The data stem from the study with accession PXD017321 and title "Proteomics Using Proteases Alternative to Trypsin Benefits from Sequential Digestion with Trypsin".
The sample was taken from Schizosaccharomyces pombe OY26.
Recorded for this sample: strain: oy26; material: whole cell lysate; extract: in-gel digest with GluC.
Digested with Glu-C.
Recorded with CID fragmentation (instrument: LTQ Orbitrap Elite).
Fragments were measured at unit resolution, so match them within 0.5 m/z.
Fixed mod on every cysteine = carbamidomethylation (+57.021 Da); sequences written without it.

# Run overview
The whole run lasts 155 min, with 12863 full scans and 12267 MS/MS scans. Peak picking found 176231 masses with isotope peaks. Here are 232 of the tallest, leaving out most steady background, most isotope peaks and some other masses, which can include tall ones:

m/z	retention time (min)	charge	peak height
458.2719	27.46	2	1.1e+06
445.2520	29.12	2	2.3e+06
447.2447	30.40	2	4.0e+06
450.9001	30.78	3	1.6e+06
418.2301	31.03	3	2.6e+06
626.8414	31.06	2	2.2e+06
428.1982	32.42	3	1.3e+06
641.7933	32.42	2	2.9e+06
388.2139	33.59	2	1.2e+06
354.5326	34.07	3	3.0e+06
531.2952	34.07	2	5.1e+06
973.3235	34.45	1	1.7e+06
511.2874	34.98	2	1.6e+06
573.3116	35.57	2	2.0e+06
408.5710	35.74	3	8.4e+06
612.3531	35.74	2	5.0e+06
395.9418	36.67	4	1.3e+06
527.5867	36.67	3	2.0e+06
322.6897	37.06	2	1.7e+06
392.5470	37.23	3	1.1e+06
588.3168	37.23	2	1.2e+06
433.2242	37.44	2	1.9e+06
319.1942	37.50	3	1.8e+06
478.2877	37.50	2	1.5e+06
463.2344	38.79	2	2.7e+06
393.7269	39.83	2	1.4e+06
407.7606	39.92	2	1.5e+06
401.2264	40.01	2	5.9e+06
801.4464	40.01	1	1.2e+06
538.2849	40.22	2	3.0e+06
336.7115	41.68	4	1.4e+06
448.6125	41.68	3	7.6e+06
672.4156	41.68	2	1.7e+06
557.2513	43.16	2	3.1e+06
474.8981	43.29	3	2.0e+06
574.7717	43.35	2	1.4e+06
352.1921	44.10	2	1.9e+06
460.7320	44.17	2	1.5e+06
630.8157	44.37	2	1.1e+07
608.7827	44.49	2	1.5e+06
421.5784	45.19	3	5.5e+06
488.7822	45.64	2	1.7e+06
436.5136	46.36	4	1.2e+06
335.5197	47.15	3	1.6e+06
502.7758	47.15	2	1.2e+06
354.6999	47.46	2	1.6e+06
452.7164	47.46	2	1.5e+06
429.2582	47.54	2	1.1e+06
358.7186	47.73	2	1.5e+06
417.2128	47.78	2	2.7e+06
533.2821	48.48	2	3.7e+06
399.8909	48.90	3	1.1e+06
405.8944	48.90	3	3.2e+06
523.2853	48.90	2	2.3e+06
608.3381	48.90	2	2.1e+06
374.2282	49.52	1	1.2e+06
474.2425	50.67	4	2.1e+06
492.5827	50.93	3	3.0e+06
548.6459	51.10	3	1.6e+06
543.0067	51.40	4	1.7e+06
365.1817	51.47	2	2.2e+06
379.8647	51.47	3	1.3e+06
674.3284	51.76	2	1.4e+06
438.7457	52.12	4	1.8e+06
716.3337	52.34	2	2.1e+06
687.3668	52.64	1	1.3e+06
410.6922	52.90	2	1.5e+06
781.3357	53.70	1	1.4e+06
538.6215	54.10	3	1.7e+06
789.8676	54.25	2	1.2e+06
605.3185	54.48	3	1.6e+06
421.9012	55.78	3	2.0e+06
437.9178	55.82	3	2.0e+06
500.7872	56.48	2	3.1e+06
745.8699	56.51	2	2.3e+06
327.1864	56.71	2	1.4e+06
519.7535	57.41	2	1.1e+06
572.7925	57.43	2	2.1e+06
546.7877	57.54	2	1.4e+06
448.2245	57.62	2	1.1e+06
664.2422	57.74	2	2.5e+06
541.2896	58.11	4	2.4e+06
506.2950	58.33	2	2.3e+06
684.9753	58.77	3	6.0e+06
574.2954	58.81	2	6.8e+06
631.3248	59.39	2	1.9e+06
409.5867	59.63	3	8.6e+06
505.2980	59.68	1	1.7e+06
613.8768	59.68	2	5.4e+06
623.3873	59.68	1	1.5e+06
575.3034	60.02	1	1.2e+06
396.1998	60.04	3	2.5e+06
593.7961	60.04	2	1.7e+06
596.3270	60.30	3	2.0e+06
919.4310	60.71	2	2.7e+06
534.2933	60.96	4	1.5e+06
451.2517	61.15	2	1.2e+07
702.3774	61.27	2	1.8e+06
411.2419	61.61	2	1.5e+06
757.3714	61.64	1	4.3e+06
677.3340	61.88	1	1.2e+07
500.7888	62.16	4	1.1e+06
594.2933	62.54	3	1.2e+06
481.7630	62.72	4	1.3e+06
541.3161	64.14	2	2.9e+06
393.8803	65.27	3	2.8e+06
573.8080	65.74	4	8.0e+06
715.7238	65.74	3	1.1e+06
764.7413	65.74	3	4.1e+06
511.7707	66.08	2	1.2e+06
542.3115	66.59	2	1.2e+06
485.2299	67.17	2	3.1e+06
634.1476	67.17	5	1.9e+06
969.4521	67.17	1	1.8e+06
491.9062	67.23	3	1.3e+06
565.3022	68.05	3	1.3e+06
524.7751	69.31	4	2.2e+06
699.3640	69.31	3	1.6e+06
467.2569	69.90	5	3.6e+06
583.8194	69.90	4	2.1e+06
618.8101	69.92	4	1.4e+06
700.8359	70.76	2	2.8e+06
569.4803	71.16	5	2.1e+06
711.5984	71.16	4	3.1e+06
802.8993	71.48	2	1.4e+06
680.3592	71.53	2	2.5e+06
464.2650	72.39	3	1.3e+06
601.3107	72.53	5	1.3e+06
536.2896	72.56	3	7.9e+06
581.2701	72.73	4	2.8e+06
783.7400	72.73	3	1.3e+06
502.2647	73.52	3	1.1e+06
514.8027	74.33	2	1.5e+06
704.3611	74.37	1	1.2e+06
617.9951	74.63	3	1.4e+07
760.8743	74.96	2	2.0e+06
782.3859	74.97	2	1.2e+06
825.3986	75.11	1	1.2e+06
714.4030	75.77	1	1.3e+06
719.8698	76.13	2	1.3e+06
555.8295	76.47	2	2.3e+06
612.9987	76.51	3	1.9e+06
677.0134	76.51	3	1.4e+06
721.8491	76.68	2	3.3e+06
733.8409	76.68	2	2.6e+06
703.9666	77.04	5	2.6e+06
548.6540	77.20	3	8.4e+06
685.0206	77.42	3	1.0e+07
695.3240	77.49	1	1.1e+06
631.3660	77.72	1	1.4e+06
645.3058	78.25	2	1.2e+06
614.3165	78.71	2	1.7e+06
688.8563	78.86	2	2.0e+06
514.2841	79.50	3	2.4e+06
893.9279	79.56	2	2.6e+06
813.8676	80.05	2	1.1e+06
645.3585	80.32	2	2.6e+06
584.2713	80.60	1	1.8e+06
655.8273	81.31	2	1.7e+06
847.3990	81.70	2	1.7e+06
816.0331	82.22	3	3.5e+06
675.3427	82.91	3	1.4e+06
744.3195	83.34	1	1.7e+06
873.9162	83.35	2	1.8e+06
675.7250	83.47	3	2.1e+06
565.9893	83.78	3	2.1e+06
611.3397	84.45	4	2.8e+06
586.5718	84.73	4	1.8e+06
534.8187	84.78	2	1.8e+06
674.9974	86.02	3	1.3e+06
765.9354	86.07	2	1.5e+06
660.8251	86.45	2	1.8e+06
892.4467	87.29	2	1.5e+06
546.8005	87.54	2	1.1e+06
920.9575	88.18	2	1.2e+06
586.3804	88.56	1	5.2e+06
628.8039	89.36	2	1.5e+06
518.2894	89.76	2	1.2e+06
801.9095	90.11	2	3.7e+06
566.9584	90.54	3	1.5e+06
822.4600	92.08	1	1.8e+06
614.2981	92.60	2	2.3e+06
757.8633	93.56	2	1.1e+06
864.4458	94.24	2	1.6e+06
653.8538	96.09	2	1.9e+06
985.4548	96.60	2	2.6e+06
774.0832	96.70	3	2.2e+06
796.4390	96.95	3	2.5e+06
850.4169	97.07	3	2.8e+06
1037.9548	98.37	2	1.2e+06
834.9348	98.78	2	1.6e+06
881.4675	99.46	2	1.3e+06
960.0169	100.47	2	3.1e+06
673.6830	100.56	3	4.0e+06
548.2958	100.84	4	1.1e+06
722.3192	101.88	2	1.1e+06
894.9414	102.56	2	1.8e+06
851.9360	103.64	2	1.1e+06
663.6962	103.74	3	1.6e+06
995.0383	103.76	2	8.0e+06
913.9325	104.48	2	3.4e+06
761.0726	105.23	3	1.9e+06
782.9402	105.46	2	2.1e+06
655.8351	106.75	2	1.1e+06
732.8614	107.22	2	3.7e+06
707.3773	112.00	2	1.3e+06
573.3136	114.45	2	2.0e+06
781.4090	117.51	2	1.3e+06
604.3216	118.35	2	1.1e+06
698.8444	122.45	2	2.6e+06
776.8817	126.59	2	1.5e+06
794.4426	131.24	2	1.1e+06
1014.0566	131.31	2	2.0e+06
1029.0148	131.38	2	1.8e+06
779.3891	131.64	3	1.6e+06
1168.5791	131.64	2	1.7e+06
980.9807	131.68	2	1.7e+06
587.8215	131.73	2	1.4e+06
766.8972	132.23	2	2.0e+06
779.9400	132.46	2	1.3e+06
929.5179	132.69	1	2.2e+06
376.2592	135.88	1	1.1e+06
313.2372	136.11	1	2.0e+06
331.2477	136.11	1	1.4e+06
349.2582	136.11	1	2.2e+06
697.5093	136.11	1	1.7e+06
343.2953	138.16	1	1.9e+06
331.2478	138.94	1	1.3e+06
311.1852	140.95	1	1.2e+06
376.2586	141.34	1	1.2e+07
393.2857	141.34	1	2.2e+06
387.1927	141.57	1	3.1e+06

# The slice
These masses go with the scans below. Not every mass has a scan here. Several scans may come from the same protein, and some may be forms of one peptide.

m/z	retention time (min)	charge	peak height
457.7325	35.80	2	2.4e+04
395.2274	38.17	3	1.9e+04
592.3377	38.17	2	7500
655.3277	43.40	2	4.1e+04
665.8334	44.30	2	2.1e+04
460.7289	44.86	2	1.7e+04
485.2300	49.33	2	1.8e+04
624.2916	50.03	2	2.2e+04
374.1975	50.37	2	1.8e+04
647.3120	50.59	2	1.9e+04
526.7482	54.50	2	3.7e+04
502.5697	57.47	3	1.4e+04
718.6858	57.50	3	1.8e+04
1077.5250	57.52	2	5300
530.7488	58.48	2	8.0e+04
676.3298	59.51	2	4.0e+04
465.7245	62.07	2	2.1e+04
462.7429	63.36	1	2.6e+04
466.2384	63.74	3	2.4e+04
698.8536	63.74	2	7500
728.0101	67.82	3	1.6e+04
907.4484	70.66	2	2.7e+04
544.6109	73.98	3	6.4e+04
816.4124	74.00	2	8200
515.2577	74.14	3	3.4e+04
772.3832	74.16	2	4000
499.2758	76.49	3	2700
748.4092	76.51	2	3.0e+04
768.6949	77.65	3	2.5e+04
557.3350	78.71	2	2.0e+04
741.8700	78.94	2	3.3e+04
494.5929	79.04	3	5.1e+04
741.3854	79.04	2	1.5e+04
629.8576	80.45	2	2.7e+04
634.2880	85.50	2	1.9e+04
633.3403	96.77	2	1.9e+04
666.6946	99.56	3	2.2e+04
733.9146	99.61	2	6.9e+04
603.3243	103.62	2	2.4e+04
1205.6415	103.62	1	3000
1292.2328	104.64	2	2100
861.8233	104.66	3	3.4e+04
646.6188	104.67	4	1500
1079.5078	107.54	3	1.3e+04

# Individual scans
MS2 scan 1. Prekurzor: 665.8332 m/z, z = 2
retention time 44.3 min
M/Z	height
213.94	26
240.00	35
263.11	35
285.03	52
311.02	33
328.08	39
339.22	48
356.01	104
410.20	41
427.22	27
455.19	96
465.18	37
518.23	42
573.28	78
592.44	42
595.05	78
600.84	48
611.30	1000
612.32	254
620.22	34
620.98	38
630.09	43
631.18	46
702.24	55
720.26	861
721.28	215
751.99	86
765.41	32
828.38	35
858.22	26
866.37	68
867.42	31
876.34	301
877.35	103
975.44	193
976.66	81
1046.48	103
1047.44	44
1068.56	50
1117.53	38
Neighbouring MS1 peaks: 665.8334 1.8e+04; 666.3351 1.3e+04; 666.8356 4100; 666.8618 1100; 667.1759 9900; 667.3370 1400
Likeliest peptide: unassigned

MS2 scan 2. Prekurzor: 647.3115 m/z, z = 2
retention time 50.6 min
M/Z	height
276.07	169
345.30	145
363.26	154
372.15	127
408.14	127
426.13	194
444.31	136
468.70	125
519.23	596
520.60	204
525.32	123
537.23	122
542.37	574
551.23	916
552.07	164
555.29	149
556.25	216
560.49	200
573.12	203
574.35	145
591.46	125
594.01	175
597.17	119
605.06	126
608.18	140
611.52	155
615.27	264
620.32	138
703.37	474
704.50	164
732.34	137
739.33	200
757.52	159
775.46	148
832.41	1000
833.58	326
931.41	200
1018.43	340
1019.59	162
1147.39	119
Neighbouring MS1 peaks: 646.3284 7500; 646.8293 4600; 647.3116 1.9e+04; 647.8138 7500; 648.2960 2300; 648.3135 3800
Likeliest peptide: SSTSVEALNEKE, 0.99
From: Probable rRNA-processing protein ebp2 (ebp2, O13802)
Ion assignments: 276.07 is b3 or y2, 363.26 is b4, 444.31 is b5-H2O, 519.23 is y4, 551.23 is y10-H2O(2+), 560.49 is y10(2+), 615.27 is y5-NH3, 703.37 is y6, 704.50 is y6+i, 775.46 is b8, 832.41 is y7, 833.58 is y7+i, 931.41 is y8, 1018.43 is y9, 1019.59 is y9+i

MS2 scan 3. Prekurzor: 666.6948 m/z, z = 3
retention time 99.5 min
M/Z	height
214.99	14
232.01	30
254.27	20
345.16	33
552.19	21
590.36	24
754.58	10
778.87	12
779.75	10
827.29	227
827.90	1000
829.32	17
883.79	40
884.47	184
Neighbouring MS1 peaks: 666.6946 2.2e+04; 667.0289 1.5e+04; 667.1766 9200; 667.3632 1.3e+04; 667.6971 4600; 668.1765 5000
Likeliest peptide: ACIPSLNPDTLRTLGLKE, 0.60
From: Actin cytoskeleton-regulatory complex protein sla1 (sla1, O13736), if the peptide is right
Ion assignments: 232.01 is b2, 345.16 is b3, 552.19 is y15(3+), 827.90 is y15(2+), 884.47 is y16(2+)

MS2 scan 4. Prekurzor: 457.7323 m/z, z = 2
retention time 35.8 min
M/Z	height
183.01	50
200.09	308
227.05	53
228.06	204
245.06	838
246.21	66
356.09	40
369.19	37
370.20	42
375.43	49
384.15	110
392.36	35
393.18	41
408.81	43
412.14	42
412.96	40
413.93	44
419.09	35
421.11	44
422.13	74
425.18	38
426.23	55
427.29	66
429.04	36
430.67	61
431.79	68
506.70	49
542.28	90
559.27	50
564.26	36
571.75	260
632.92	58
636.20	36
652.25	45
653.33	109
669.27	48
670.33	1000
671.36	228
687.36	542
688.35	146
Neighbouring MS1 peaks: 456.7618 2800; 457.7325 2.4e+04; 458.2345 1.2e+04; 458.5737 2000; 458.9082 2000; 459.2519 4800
Likeliest peptide: NIKADQPE, 0.99
From: Cell fusion protein cfr1 (cfr1, Q92357)
Ion assignments: 200.09 is a2, 227.05 is y2-H2O, 228.06 is b2, 245.06 is y2, 384.15 is b7(2+), 427.29 is b4, 542.28 is b5, 559.27 is y5, 652.25 is b6-H2O, 653.33 is b6-NH3, 669.27 is y6-H2O, 670.33 is b6, 671.36 is b6+i, 687.36 is y6, 688.35 is y6+i

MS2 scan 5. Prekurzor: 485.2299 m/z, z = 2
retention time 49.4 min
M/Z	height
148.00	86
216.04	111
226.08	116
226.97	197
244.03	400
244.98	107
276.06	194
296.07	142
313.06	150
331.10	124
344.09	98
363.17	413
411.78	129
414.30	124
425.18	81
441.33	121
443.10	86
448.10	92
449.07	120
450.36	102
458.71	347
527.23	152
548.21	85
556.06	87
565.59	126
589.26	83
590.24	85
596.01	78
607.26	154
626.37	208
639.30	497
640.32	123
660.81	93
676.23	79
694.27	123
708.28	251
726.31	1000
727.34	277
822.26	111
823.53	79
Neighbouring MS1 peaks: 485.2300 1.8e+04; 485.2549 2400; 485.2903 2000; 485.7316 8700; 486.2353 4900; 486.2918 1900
Likeliest peptide: DQSYLSKE, 0.99
From: Probable peptide transporter ptr2 (ptr2, Q9P380)
Ion assignments: 148.00 is y1, 216.04 is a2, 226.08 is b2-H2O, 226.97 is b2-NH3, 244.03 is b2, 276.06 is y2, 313.06 is b3-H2O, 331.10 is b3, 363.17 is y3, 411.78 is b7(2+), 589.26 is b5-H2O, 590.24 is b5-NH3, 607.26 is b5, 639.30 is y5, 640.32 is y5+i, 676.23 is b6-H2O, 694.27 is b6, 708.28 is y6-H2O, 726.31 is y6, 727.34 is y6+i, 822.26 is b7

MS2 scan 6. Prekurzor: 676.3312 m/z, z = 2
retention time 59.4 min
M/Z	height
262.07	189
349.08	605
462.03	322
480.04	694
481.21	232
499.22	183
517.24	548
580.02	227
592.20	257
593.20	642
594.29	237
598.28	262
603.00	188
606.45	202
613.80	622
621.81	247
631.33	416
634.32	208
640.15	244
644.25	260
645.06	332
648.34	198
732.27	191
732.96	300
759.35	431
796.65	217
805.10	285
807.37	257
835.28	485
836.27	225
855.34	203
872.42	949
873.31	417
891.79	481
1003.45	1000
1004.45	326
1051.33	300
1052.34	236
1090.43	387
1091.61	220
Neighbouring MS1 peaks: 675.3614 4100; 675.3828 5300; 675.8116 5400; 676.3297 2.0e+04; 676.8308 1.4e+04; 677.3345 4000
Likeliest peptide: TKSTVNQIMSGGE, 0.99
From: Actin cytoskeleton-regulatory complex protein sla1 (sla1, O13736)
Ion assignments: 262.07 is y3, 349.08 is y4, 480.04 is y5, 481.21 is y5+i, 499.22 is b5-H2O, 517.24 is b5, 593.20 is y6, 594.29 is y6+i, 603.00 is b12(2+), 631.33 is b6, 759.35 is b7, 835.28 is y8, 836.27 is y8+i, 855.34 is b8-NH3, 872.42 is b8, 873.31 is b8+i, 1003.45 is b9, 1004.45 is b9+i, 1090.43 is b10, 1091.61 is b10+i

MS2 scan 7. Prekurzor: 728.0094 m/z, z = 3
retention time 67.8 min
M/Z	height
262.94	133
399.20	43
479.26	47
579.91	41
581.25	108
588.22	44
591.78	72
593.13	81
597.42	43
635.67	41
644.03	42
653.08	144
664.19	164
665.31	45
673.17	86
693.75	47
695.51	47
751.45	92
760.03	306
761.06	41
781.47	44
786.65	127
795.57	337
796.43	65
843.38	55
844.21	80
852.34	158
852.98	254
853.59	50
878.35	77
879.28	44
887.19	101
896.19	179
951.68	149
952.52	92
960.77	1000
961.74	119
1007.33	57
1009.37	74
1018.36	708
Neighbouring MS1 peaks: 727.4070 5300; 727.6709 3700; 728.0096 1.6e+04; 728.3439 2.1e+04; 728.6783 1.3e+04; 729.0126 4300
Likeliest peptide: KEKINAINTYEDVANSEDE, 0.99
From: Uncharacterized protein C3B8.09 (SPBC3B8.09, Q1MTS0)
Ion assignments: 262.94 is y2, 399.20 is b7(2+), 479.26 is y4, 588.22 is b10(2+), 593.13 is y5, 653.08 is b11(2+), 664.19 is y6, 665.31 is y6+i, 760.03 is b13(2+), 786.65 is b14-H2O(2+), 795.57 is b14(2+), 843.38 is b15-H2O(2+), 852.34 is b15(2+), 878.35 is y8, 879.28 is y8+i, 887.19 is b16-H2O(2+), 896.19 is b16(2+), 951.68 is b17-H2O(2+), 960.77 is b17(2+), 1007.33 is y9, 1018.36 is b18(2+)

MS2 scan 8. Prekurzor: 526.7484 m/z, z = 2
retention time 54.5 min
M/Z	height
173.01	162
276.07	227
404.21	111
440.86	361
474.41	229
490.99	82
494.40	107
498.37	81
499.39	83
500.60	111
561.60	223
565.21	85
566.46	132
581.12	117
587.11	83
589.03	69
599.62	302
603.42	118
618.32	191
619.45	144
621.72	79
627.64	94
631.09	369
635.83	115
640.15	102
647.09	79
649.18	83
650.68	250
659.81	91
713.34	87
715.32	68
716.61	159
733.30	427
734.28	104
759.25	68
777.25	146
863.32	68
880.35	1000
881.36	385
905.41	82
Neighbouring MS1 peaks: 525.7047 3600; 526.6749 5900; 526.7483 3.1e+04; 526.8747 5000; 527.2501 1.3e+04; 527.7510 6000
Likeliest peptide: TAFDDVQKE, 0.99
From: Cell fusion protein cfr1 (cfr1, Q92357)
Ion assignments: 173.01 is b2, 276.07 is y2, 404.21 is y3, 440.86 is y7(2+), 618.32 is y5, 649.18 is b6, 715.32 is y6-H2O, 733.30 is y6, 734.28 is y6+i, 759.25 is b7-H2O, 777.25 is b7, 863.32 is y7-NH3, 880.35 is y7, 881.36 is y7+i, 905.41 is b8

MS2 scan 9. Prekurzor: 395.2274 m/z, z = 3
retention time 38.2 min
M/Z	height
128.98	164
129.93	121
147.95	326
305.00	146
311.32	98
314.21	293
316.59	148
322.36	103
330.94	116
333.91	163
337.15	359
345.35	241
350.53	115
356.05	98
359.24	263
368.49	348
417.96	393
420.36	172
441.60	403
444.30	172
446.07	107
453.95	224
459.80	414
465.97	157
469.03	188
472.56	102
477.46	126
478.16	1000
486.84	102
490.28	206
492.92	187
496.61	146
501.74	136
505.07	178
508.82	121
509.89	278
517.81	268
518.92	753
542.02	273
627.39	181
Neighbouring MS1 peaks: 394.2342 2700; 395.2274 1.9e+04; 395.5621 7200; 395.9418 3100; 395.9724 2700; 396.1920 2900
Likeliest peptide: TKDVLHKTIE, 0.99
From: Synaptobrevin homolog ykt6 (ykt6, O60073)
Ion assignments: 147.95 is y1, 314.21 is y5(2+), 420.36 is y7(2+), 444.30 is b4, 478.16 is y8(2+), 490.28 is y4, 518.92 is b9(2+), 542.02 is y9(2+), 627.39 is y5

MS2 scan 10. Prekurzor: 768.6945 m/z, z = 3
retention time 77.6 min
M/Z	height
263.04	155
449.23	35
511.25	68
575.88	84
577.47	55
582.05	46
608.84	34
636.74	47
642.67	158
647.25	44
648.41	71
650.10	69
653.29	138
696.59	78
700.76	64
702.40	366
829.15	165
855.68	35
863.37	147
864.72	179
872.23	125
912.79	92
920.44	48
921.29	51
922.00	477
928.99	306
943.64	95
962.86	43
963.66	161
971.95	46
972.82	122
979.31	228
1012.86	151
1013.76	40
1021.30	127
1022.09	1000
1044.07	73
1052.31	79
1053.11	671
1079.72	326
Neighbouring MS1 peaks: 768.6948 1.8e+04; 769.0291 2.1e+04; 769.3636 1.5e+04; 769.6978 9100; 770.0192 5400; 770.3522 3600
Likeliest peptide: AEPSTKMKALYDYTQQSVDE, 0.85
From: Actin cytoskeleton-regulatory complex protein sla1 (sla1, O13736)
Ion assignments: 263.04 is y2, 449.23 is y4, 577.47 is y5, 702.40 is y18(3+), 864.72 is b15(2+), 971.95 is b17(2+), 1012.86 is b18-H2O(2+) or b18-NH3(2+), 1021.30 is b18(2+)

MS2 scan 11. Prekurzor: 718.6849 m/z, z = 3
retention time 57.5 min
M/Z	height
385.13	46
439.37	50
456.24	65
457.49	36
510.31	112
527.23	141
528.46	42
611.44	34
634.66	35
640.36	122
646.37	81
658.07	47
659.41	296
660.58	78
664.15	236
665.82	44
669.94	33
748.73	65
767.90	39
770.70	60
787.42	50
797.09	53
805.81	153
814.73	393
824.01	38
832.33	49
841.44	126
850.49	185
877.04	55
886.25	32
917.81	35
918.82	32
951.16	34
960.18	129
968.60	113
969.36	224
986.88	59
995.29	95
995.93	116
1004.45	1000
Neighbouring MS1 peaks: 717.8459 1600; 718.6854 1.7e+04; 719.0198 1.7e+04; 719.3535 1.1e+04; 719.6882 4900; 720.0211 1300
Likeliest peptide: AAQNAAPNLNATTEQPKNTAE, 0.90
From: Cell fusion protein cfr1 (cfr1, Q92357)
Ion assignments: 385.13 is b4, 456.24 is b5, 527.23 is b6, 659.41 is y6, 660.58 is y6+i, 787.42 is y7, 797.09 is b16(2+), 814.73 is y15(2+), 968.60 is b19(2+), 995.29 is b20-H2O(2+), 1004.45 is b20(2+)

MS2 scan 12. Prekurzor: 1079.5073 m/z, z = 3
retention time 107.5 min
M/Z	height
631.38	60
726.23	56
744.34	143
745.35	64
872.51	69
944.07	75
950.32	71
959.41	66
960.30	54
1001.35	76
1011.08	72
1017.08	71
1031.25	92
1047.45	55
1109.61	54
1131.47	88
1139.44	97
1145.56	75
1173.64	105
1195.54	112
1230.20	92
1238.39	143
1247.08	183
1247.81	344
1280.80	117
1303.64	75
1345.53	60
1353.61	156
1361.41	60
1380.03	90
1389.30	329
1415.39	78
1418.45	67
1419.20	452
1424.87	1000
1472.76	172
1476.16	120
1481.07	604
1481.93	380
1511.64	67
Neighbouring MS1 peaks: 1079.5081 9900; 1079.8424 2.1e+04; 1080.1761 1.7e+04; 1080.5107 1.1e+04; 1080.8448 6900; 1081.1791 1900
Likeliest peptide: TDAIDDISQWADNSDLKSIKQDSSAAAIEE, 0.90
From: Uncharacterized protein C3B8.09 (SPBC3B8.09, Q1MTS0)
Ion assignments: 726.23 is b7-H2O, 744.34 is b7, 745.35 is b7+i, 959.41 is b9, 1011.08 is y19(2+), 1131.47 is y11-NH3, 1139.44 is y21(2+), 1145.56 is b10, 1238.39 is y23-H2O(2+) or y23-NH3(2+), 1247.08 is y23(2+), 1353.61 is b25(2+), 1361.41 is y25(2+), 1380.03 is b26-H2O(2+) or b26-NH3(2+), 1415.39 is b27-H2O(2+), 1481.07 is b28(2+)

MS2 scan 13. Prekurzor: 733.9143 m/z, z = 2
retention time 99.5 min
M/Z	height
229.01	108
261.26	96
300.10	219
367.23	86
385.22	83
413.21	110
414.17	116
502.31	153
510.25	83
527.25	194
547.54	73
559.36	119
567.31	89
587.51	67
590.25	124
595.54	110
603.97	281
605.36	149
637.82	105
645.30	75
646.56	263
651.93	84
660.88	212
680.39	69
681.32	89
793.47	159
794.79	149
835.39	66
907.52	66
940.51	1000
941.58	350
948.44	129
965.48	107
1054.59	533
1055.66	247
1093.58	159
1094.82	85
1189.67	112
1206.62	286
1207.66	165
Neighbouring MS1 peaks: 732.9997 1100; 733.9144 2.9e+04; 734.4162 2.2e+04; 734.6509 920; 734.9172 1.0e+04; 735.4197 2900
Likeliest peptide: LDAINPNNLKILE, 0.99
From: Uncharacterized N-acetyltransferase C663.13c (SPCC663.13c, O74519)
Ion assignments: 229.01 is b2, 261.26 is y2, 300.10 is b3, 385.22 is a4, 413.21 is b4, 502.31 is y4, 510.25 is b5-NH3, 527.25 is b5, 547.54 is b10(2+), 603.97 is b11(2+), 835.39 is b8-NH3, 940.51 is y8, 941.58 is y8+i, 948.44 is b9-NH3, 965.48 is b9, 1054.59 is y9, 1055.66 is y9+i, 1093.58 is b10, 1189.67 is b11-NH3, 1206.62 is b11, 1207.66 is b11+i

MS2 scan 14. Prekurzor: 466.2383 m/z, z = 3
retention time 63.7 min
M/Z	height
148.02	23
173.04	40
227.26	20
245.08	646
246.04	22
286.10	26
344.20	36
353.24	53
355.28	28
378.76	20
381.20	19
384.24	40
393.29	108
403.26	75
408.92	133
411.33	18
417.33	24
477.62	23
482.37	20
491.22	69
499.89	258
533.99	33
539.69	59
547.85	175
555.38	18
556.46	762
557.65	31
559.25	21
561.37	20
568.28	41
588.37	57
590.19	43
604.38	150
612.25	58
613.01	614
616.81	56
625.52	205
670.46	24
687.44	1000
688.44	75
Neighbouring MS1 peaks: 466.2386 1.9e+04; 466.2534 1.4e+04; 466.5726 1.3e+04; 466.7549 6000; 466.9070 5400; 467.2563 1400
Likeliest peptide: GDIIRVMNHVNE, 0.99
From: Actin cytoskeleton-regulatory complex protein sla1 (sla1, O13736)
Ion assignments: 148.02 is y1, 173.04 is b2, 245.08 is y2-NH3, 286.10 is b3, 344.20 is y3-NH3, 393.29 is b7(2+), 408.92 is y10(3+), 499.89 is y8(2+), 555.38 is b5, 556.46 is y9(2+), 568.28 is b10(2+), 612.25 is y5, 613.01 is y10(2+), 625.52 is b11(2+), 670.46 is y11(2+)

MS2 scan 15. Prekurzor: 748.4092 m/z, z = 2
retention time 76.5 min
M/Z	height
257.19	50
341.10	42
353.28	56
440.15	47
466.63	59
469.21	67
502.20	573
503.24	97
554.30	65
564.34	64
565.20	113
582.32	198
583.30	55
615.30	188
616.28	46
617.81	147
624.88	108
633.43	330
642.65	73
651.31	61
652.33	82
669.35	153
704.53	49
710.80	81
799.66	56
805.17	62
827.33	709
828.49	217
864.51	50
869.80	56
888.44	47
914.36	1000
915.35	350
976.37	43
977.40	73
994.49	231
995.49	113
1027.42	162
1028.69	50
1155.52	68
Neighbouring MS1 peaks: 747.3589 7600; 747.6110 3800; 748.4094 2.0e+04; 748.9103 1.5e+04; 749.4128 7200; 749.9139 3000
Likeliest peptide: LVQQISPDLPRTE, 0.99
From: Uncharacterized protein C3B8.09 (SPBC3B8.09, Q1MTS0)
Ion assignments: 341.10 is b3, 469.21 is b4, 502.20 is y4, 503.24 is y4+i, 554.30 is a5, 564.34 is b5-H2O, 565.20 is b5-NH3, 582.32 is b5, 583.30 is b5+i, 615.30 is y5, 616.28 is y5+i, 633.43 is y11-H2O(2+), 651.31 is b6-H2O, 652.33 is b6-NH3, 669.35 is b6, 827.33 is y7, 828.49 is y7+i, 864.51 is b8-NH3, 914.36 is y8, 915.35 is y8+i, 976.37 is b9-H2O, 977.40 is b9-NH3, 994.49 is b9, 995.49 is b9+i, 1027.42 is y9, 1155.52 is y10

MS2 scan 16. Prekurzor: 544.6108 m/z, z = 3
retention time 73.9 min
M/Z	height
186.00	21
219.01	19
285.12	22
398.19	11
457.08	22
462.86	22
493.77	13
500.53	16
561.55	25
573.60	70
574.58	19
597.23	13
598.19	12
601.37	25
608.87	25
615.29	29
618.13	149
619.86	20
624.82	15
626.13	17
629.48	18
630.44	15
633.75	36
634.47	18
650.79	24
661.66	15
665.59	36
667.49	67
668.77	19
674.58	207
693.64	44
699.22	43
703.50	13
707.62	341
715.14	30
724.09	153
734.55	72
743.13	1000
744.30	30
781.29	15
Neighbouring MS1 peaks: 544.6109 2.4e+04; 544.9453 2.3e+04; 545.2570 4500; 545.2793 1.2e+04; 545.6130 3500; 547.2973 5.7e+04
Likeliest peptide: ANVLISRPHDYFAE, 0.99
From: Probable rRNA-processing protein ebp2 (ebp2, O13802)
Ion assignments: 186.00 is b2, 285.12 is b3, 608.87 is y10-H2O(2+), 618.13 is y10(2+), 633.75 is b11(2+), 674.58 is y11(2+), 707.62 is b12(2+), 724.09 is y12(2+), 743.13 is b13(2+)

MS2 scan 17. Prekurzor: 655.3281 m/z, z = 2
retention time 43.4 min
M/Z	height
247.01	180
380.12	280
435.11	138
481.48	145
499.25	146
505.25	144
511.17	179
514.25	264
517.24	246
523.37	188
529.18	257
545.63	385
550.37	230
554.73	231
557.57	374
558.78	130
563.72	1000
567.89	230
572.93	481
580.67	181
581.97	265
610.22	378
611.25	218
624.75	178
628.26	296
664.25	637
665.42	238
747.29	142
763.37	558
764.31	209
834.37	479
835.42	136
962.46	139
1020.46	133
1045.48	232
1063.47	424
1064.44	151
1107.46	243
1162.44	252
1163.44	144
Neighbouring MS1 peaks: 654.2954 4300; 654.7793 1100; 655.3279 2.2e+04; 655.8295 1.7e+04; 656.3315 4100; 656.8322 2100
Likeliest peptide: TTSGEAVTKSTVE, 0.99
From: Cell fusion protein cfr1 (cfr1, Q92357)
Ion assignments: 247.01 is y2, 435.11 is y4, 511.17 is y10(2+), 529.18 is b6-H2O, 554.73 is y11(2+), 628.26 is b7-H2O, 664.25 is y6, 665.42 is y6+i, 747.29 is b8, 763.37 is y7, 764.31 is y7+i, 834.37 is y8, 835.42 is y8+i, 962.46 is b10, 1020.46 is y10, 1045.48 is b11-H2O, 1063.47 is b11, 1064.44 is b11+i, 1107.46 is y11, 1162.44 is b12, 1163.44 is b12+i

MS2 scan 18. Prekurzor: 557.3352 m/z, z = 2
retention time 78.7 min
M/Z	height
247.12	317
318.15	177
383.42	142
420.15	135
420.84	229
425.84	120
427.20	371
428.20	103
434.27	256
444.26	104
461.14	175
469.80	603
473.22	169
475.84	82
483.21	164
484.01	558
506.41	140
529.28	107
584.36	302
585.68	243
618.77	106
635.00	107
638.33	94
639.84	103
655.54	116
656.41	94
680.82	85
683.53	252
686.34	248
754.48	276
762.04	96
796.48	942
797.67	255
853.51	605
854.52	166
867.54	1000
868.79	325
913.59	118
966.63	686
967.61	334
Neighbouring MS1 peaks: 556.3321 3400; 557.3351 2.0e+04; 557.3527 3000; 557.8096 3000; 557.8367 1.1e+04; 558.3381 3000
Likeliest peptide: ISNLRVLAVE, 0.99
From: Uncharacterized protein C21C3.14c (SPBC21C3.14c, Q9P7L0)
Ion assignments: 247.12 is y2, 318.15 is y3, 428.20 is b4, 434.27 is b8(2+), 484.01 is b9(2+), 584.36 is b5, 683.53 is b6, 686.34 is y6, 796.48 is b7, 797.67 is b7+i, 867.54 is b8, 913.59 is y8, 966.63 is b9, 967.61 is b9+i

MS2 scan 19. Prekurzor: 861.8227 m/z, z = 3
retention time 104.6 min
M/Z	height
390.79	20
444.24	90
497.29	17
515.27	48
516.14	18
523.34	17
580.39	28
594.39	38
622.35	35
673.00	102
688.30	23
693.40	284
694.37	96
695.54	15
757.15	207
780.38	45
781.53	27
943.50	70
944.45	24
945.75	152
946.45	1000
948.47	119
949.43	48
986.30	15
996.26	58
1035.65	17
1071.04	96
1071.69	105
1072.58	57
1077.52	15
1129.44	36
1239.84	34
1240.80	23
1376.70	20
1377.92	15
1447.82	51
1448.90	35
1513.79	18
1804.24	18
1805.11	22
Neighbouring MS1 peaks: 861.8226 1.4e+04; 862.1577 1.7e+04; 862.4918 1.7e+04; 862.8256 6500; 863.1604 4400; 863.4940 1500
Likeliest peptide: ALAAPVAVPAPIPAPVAEPAPPAAPAKE, 0.90
From: Actin cytoskeleton-regulatory complex protein sla1 (sla1, O13736)
Ion assignments: 390.79 is y8(2+), 444.24 is y4, 515.27 is y5, 516.14 is y5+i, 523.34 is b6, 594.39 is b7, 673.00 is y14(2+), 693.40 is b8, 694.37 is b8+i, 757.15 is y16(2+), 780.38 is y8, 781.53 is y8+i, 946.45 is y20(2+), 948.47 is y10, 949.43 is y10+i, 1071.04 is b24(2+), 1071.69 is b12, 1072.58 is b12+i, 1077.52 is y11, 1129.44 is y24(2+), 1239.84 is b14, 1240.80 is b14+i

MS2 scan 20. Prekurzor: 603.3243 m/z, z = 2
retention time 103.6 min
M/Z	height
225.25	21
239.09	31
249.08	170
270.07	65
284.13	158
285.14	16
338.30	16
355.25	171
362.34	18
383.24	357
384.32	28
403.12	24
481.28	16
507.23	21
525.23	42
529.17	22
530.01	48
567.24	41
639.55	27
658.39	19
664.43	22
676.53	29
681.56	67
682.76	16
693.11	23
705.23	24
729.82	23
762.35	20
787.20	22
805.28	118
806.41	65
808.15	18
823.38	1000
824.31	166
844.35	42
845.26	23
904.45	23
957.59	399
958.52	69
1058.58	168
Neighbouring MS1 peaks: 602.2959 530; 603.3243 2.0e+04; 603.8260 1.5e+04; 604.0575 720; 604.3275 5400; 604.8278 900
Likeliest peptide: IGIVPSNYITE, 0.99
From: Actin cytoskeleton-regulatory complex protein sla1 (sla1, O13736)
Ion assignments: 249.08 is y2, 284.13 is b3, 355.25 is a4, 383.24 is b4, 384.32 is b4+i, 507.23 is y4-H2O, 525.23 is y4, 567.24 is b6, 664.43 is b7-NH3, 805.28 is y7-H2O, 823.38 is y7, 824.31 is y7+i, 844.35 is b8, 845.26 is b8+i, 904.45 is y8-H2O, 957.59 is b9, 958.52 is b9+i, 1058.58 is b10

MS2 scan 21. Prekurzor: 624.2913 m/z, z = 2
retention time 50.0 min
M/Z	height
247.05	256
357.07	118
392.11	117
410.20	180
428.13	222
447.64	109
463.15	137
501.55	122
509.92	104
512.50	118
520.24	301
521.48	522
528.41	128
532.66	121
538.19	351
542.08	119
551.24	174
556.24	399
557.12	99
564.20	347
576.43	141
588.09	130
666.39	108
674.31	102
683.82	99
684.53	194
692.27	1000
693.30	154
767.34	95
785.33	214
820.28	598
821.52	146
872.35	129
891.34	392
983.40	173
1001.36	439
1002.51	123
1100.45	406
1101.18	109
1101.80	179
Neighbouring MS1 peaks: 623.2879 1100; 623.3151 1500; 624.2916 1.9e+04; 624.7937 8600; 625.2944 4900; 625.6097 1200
Likeliest peptide: STPAAQQTSEVE, 0.99
From: Cell fusion protein cfr1 (cfr1, Q92357)
Ion assignments: 247.05 is y2, 357.07 is b4, 410.20 is b5-H2O, 428.13 is b5, 463.15 is y4, 538.19 is b6-H2O, 556.24 is b6, 557.12 is b6+i, 564.20 is y5, 692.27 is y6, 693.30 is y6+i, 767.34 is b8-H2O, 785.33 is b8, 820.28 is y7, 872.35 is b9, 891.34 is y8, 983.40 is b10-H2O, 1001.36 is b10, 1002.51 is b10+i, 1100.45 is b11

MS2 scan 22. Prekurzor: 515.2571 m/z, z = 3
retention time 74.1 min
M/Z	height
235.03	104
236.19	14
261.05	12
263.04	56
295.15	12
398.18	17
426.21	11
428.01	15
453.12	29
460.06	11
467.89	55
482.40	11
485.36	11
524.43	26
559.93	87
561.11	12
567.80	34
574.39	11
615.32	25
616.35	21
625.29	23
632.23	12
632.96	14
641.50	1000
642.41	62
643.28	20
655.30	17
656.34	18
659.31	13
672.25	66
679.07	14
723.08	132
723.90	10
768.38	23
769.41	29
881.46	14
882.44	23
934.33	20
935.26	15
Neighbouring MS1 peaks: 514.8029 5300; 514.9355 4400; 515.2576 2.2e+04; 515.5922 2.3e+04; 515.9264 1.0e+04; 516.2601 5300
Likeliest peptide: VYYALPNKHYFE, 0.99
From: Uricase (SPCC1223.09, O74409)
Ion assignments: 235.03 is a2, 263.04 is b2, 467.89 is y7(2+), 524.43 is y8(2+), 559.93 is y9(2+), 625.29 is b10(2+), 641.50 is y10(2+), 723.08 is y11(2+) or y5, 934.33 is y7, 935.26 is y7+i

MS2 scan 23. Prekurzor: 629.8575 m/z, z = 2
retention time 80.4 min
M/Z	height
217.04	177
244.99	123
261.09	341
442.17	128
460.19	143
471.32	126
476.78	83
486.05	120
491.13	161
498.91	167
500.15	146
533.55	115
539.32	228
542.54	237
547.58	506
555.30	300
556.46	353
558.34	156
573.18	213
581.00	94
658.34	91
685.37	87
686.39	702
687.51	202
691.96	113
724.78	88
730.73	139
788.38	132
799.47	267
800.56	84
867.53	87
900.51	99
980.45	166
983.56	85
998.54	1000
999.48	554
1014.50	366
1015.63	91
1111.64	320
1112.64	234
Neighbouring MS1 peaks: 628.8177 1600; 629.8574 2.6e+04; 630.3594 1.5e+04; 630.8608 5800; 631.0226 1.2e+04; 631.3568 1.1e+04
Likeliest peptide: MINTIKSPIIE, 0.99
From: Probable rRNA-processing protein ebp2 (ebp2, O13802)
Ion assignments: 217.04 is a2, 244.99 is b2, 261.09 is y2, 442.17 is b4-H2O, 460.19 is b4, 471.32 is y4, 498.91 is y9-H2O(2+), 555.30 is b5-H2O, 556.46 is b10(2+), 558.34 is y5, 573.18 is b5, 686.39 is y6, 687.51 is y6+i, 788.38 is b7, 799.47 is y7, 800.56 is y7+i, 867.53 is b8-H2O, 900.51 is y8, 980.45 is b9-H2O, 998.54 is b9, 999.48 is b9+i, 1014.50 is y9, 1015.63 is y9+i, 1111.64 is b10, 1112.64 is b10+i

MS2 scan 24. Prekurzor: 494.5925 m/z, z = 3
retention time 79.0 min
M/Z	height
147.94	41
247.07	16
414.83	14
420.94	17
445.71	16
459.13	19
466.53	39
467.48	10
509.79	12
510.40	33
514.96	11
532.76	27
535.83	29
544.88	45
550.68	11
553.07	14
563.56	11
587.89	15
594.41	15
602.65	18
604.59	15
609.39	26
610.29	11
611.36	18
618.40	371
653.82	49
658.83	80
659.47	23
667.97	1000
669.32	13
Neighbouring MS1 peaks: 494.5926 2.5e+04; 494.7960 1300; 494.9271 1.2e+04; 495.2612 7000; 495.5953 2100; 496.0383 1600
Likeliest peptide: RIKYPDDISFVE, 0.90
From: Probable rRNA-processing protein ebp2 (ebp2, O13802)
Ion assignments: 147.94 is y1, 535.83 is b9-H2O(2+), 544.88 is b9(2+), 609.39 is b10-H2O(2+), 618.40 is b10(2+), 658.83 is b11-H2O(2+), 667.97 is b11(2+)

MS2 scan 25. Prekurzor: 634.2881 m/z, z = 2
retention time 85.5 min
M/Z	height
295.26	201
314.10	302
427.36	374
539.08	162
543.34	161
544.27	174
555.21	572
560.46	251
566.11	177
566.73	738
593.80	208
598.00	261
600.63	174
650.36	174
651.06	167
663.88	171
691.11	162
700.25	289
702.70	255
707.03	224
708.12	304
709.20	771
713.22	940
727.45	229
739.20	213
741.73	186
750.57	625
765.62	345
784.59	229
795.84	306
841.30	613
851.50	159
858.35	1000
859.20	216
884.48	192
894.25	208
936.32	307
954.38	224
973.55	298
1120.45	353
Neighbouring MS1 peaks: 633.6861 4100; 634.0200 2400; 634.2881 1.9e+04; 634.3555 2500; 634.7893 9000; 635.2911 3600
Likeliest peptide: AEIIQSSDEFE, 0.99
From: Cell fusion protein cfr1 (cfr1, Q92357)
Ion assignments: 295.26 is y2, 314.10 is b3, 427.36 is b4, 539.08 is y4, 555.21 is b5, 713.22 is y6, 841.30 is y7, 954.38 is y8, 973.55 is b9, 1120.45 is b10

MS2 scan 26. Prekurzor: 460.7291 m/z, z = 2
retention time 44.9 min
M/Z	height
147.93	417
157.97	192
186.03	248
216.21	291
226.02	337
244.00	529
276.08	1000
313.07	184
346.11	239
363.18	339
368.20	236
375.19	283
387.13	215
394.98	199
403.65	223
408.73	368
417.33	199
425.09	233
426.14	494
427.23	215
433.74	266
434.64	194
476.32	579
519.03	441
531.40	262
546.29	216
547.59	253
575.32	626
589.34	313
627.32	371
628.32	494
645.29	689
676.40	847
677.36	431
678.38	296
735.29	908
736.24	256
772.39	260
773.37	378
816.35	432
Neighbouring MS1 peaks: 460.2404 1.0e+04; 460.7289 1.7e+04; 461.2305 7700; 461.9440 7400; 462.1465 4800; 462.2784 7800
Likeliest peptide: NACSLVKE, 0.99
From: V-type proton ATPase subunit d (vma6, O13753)
Ion assignments: 147.93 is y1, 157.97 is a2, 186.03 is b2, 276.08 is y2, 346.11 is b3, 368.20 is y6(2+), 375.19 is y3, 387.13 is b7(2+), 403.65 is y7(2+), 546.29 is b5, 575.32 is y5, 645.29 is b6, 735.29 is y6, 736.24 is y6+i, 773.37 is b7

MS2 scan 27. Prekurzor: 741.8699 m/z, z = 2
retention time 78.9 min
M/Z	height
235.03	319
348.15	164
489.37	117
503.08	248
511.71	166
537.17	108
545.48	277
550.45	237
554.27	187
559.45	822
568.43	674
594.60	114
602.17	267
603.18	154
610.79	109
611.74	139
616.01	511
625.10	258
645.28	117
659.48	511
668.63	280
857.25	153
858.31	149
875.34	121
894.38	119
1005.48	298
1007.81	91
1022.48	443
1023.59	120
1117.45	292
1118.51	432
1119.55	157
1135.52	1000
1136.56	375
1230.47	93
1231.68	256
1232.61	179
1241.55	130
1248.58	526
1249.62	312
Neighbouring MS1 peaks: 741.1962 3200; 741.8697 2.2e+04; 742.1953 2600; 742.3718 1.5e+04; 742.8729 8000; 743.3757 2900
Likeliest peptide: QITKSDSDFIISE, 0.99
From: Probable peptide transporter ptr2 (ptr2, Q9P380)
Ion assignments: 235.03 is y2, 348.15 is y3, 511.71 is b9(2+), 568.43 is b10(2+), 645.28 is a6, 875.34 is b8, 1005.48 is b9-NH3, 1022.48 is b9, 1023.59 is b9+i, 1117.45 is b10-H2O, 1118.51 is b10-NH3, 1119.55 is b10-NH3+i, 1135.52 is b10, 1136.56 is b10+i, 1241.55 is y11, 1248.58 is b11, 1249.62 is b11+i

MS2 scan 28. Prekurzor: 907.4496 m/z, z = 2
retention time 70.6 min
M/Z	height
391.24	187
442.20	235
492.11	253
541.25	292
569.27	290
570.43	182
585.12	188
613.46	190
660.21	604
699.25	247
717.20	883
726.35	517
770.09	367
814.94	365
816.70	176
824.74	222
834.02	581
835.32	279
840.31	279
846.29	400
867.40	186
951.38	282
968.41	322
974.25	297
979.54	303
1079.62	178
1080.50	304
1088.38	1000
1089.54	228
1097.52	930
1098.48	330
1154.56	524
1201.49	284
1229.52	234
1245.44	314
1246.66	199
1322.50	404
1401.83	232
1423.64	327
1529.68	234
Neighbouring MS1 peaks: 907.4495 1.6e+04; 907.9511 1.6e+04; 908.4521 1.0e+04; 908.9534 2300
Likeliest peptide: NAVKSLLNQEGPATNEE, 0.99
From: Cell fusion protein cfr1 (cfr1, Q92357)
Ion assignments: 391.24 is y3, 492.11 is y4, 613.46 is b6, 660.21 is y6, 699.25 is y7-H2O, 717.20 is y7, 726.35 is b7, 814.94 is y15(2+), 834.02 is b16(2+), 840.31 is b8, 846.29 is y8, 951.38 is b9-NH3, 968.41 is b9, 974.25 is y9, 1079.62 is b10-H2O, 1080.50 is b10-NH3, 1088.38 is y10, 1089.54 is y10+i, 1097.52 is b10, 1098.48 is b10+i, 1154.56 is b11, 1201.49 is y11, 1322.50 is b13, 1423.64 is b14, 1529.68 is y14

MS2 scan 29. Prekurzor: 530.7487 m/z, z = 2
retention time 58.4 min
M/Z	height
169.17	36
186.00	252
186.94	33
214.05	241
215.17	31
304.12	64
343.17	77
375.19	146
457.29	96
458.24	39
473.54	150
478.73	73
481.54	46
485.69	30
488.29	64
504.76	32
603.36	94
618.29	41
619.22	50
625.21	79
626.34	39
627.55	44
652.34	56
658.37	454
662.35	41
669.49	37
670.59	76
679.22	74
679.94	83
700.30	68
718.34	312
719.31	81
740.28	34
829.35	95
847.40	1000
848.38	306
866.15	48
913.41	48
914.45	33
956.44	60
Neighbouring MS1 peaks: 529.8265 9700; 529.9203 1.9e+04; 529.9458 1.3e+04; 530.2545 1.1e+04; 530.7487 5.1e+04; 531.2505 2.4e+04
Likeliest peptide: NVEDDLARE, 0.99
From: Probable rRNA-processing protein ebp2 (ebp2, O13802)
Ion assignments: 186.00 is a2, 214.05 is b2, 304.12 is y2, 343.17 is b3, 375.19 is y3, 457.29 is b8(2+), 458.24 is b4, 473.54 is y8(2+), 488.29 is y4, 603.36 is y5, 700.30 is y6-H2O, 718.34 is y6, 719.31 is y6+i, 740.28 is b7-NH3, 829.35 is y7-H2O, 847.40 is y7, 848.38 is y7+i, 913.41 is b8, 914.45 is b8+i

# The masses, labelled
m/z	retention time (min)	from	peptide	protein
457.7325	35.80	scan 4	NIKADQPE	cfr1
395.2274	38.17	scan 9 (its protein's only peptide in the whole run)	TKDVLHKTIE	ykt6 (rests on one peptide)
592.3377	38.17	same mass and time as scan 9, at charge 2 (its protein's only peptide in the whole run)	TKDVLHKTIE	ykt6 (rests on one peptide)
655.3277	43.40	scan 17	TTSGEAVTKSTVE	cfr1
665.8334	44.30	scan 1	unknown	-
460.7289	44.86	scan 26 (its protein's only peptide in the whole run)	NACSLVKE	vma6 (rests on one peptide)
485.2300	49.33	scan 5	DQSYLSKE	ptr2
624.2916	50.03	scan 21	STPAAQQTSEVE	cfr1
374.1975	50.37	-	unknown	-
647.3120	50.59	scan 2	SSTSVEALNEKE	ebp2
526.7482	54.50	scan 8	TAFDDVQKE	cfr1
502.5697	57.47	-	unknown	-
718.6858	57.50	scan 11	AAQNAAPNLNATTEQPKNTAE	cfr1
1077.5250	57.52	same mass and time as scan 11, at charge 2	AAQNAAPNLNATTEQPKNTAE	cfr1
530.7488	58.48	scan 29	NVEDDLARE	ebp2
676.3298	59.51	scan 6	TKSTVNQIMSGGE	sla1
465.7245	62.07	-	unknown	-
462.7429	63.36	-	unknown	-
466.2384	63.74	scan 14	GDIIRVMNHVNE	sla1
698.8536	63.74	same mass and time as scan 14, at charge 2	GDIIRVMNHVNE	sla1
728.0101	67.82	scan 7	KEKINAINTYEDVANSEDE	SPBC3B8.09
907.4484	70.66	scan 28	NAVKSLLNQEGPATNEE	cfr1
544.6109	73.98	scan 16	ANVLISRPHDYFAE	ebp2
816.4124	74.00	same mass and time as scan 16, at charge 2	ANVLISRPHDYFAE	ebp2
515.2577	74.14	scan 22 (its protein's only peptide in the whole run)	VYYALPNKHYFE	SPCC1223.09 (rests on one peptide)
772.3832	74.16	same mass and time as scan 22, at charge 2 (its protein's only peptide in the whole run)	VYYALPNKHYFE	SPCC1223.09 (rests on one peptide)
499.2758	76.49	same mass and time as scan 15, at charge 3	LVQQISPDLPRTE	SPBC3B8.09
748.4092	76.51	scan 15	LVQQISPDLPRTE	SPBC3B8.09
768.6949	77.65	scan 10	AEPSTKMKALYDYTQQSVDE	sla1
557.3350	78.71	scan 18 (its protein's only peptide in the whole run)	ISNLRVLAVE	SPBC21C3.14c (rests on one peptide)
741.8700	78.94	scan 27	QITKSDSDFIISE	ptr2
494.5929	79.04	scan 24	RIKYPDDISFVE	ebp2
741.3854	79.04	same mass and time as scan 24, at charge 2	RIKYPDDISFVE	ebp2
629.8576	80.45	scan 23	MINTIKSPIIE	ebp2
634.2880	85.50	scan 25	AEIIQSSDEFE	cfr1
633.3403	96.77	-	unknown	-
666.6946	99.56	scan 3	ACIPSLNPDTLRTLGLKE (uncertain)	sla1, if the peptide is right
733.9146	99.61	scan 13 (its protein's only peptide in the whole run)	LDAINPNNLKILE	SPCC663.13c (rests on one peptide)
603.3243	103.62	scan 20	IGIVPSNYITE	sla1
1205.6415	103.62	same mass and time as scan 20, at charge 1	IGIVPSNYITE	sla1
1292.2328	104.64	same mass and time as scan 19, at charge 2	ALAAPVAVPAPIPAPVAEPAPPAAPAKE	sla1
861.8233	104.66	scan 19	ALAAPVAVPAPIPAPVAEPAPPAAPAKE	sla1
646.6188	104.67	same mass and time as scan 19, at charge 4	ALAAPVAVPAPIPAPVAEPAPPAAPAKE	sla1
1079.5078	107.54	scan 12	TDAIDDISQWADNSDLKSIKQDSSAAAIEE	SPBC3B8.09

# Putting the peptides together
- Scans 2, 16, 23, 24 and 29: 5 peptides of Probable rRNA-processing protein ebp2 (ebp2, O13802). These scans cover residues 31-53, 106-117, 131-139 and 160-173 of its 333 residues.
- Scans 4, 8, 11, 17, 21, 25 and 28: 7 peptides of Cell fusion protein cfr1 (cfr1, Q92357). These scans cover residues 62-70, 273-293, 363-370, 395-406, 457-469, 486-502 and 605-615 of its 620 residues.
- Scans 5 and 27: 2 peptides of Probable peptide transporter ptr2 (ptr2, Q9P380). These scans cover residues 7-27 of its 618 residues.
- Scans 6, 10, 14, 19 and 20: 5 peptides of Actin cytoskeleton-regulatory complex protein sla1 (sla1, O13736). These scans cover residues 68-98, 845-856 and 872-912 of its 1420 residues. Scan 3 may belong here too.
- Scans 7, 12 and 15: 3 peptides of Uncharacterized protein C3B8.09 (SPBC3B8.09, Q1MTS0). These scans cover residues 25-43 and 162-204 of its 597 residues.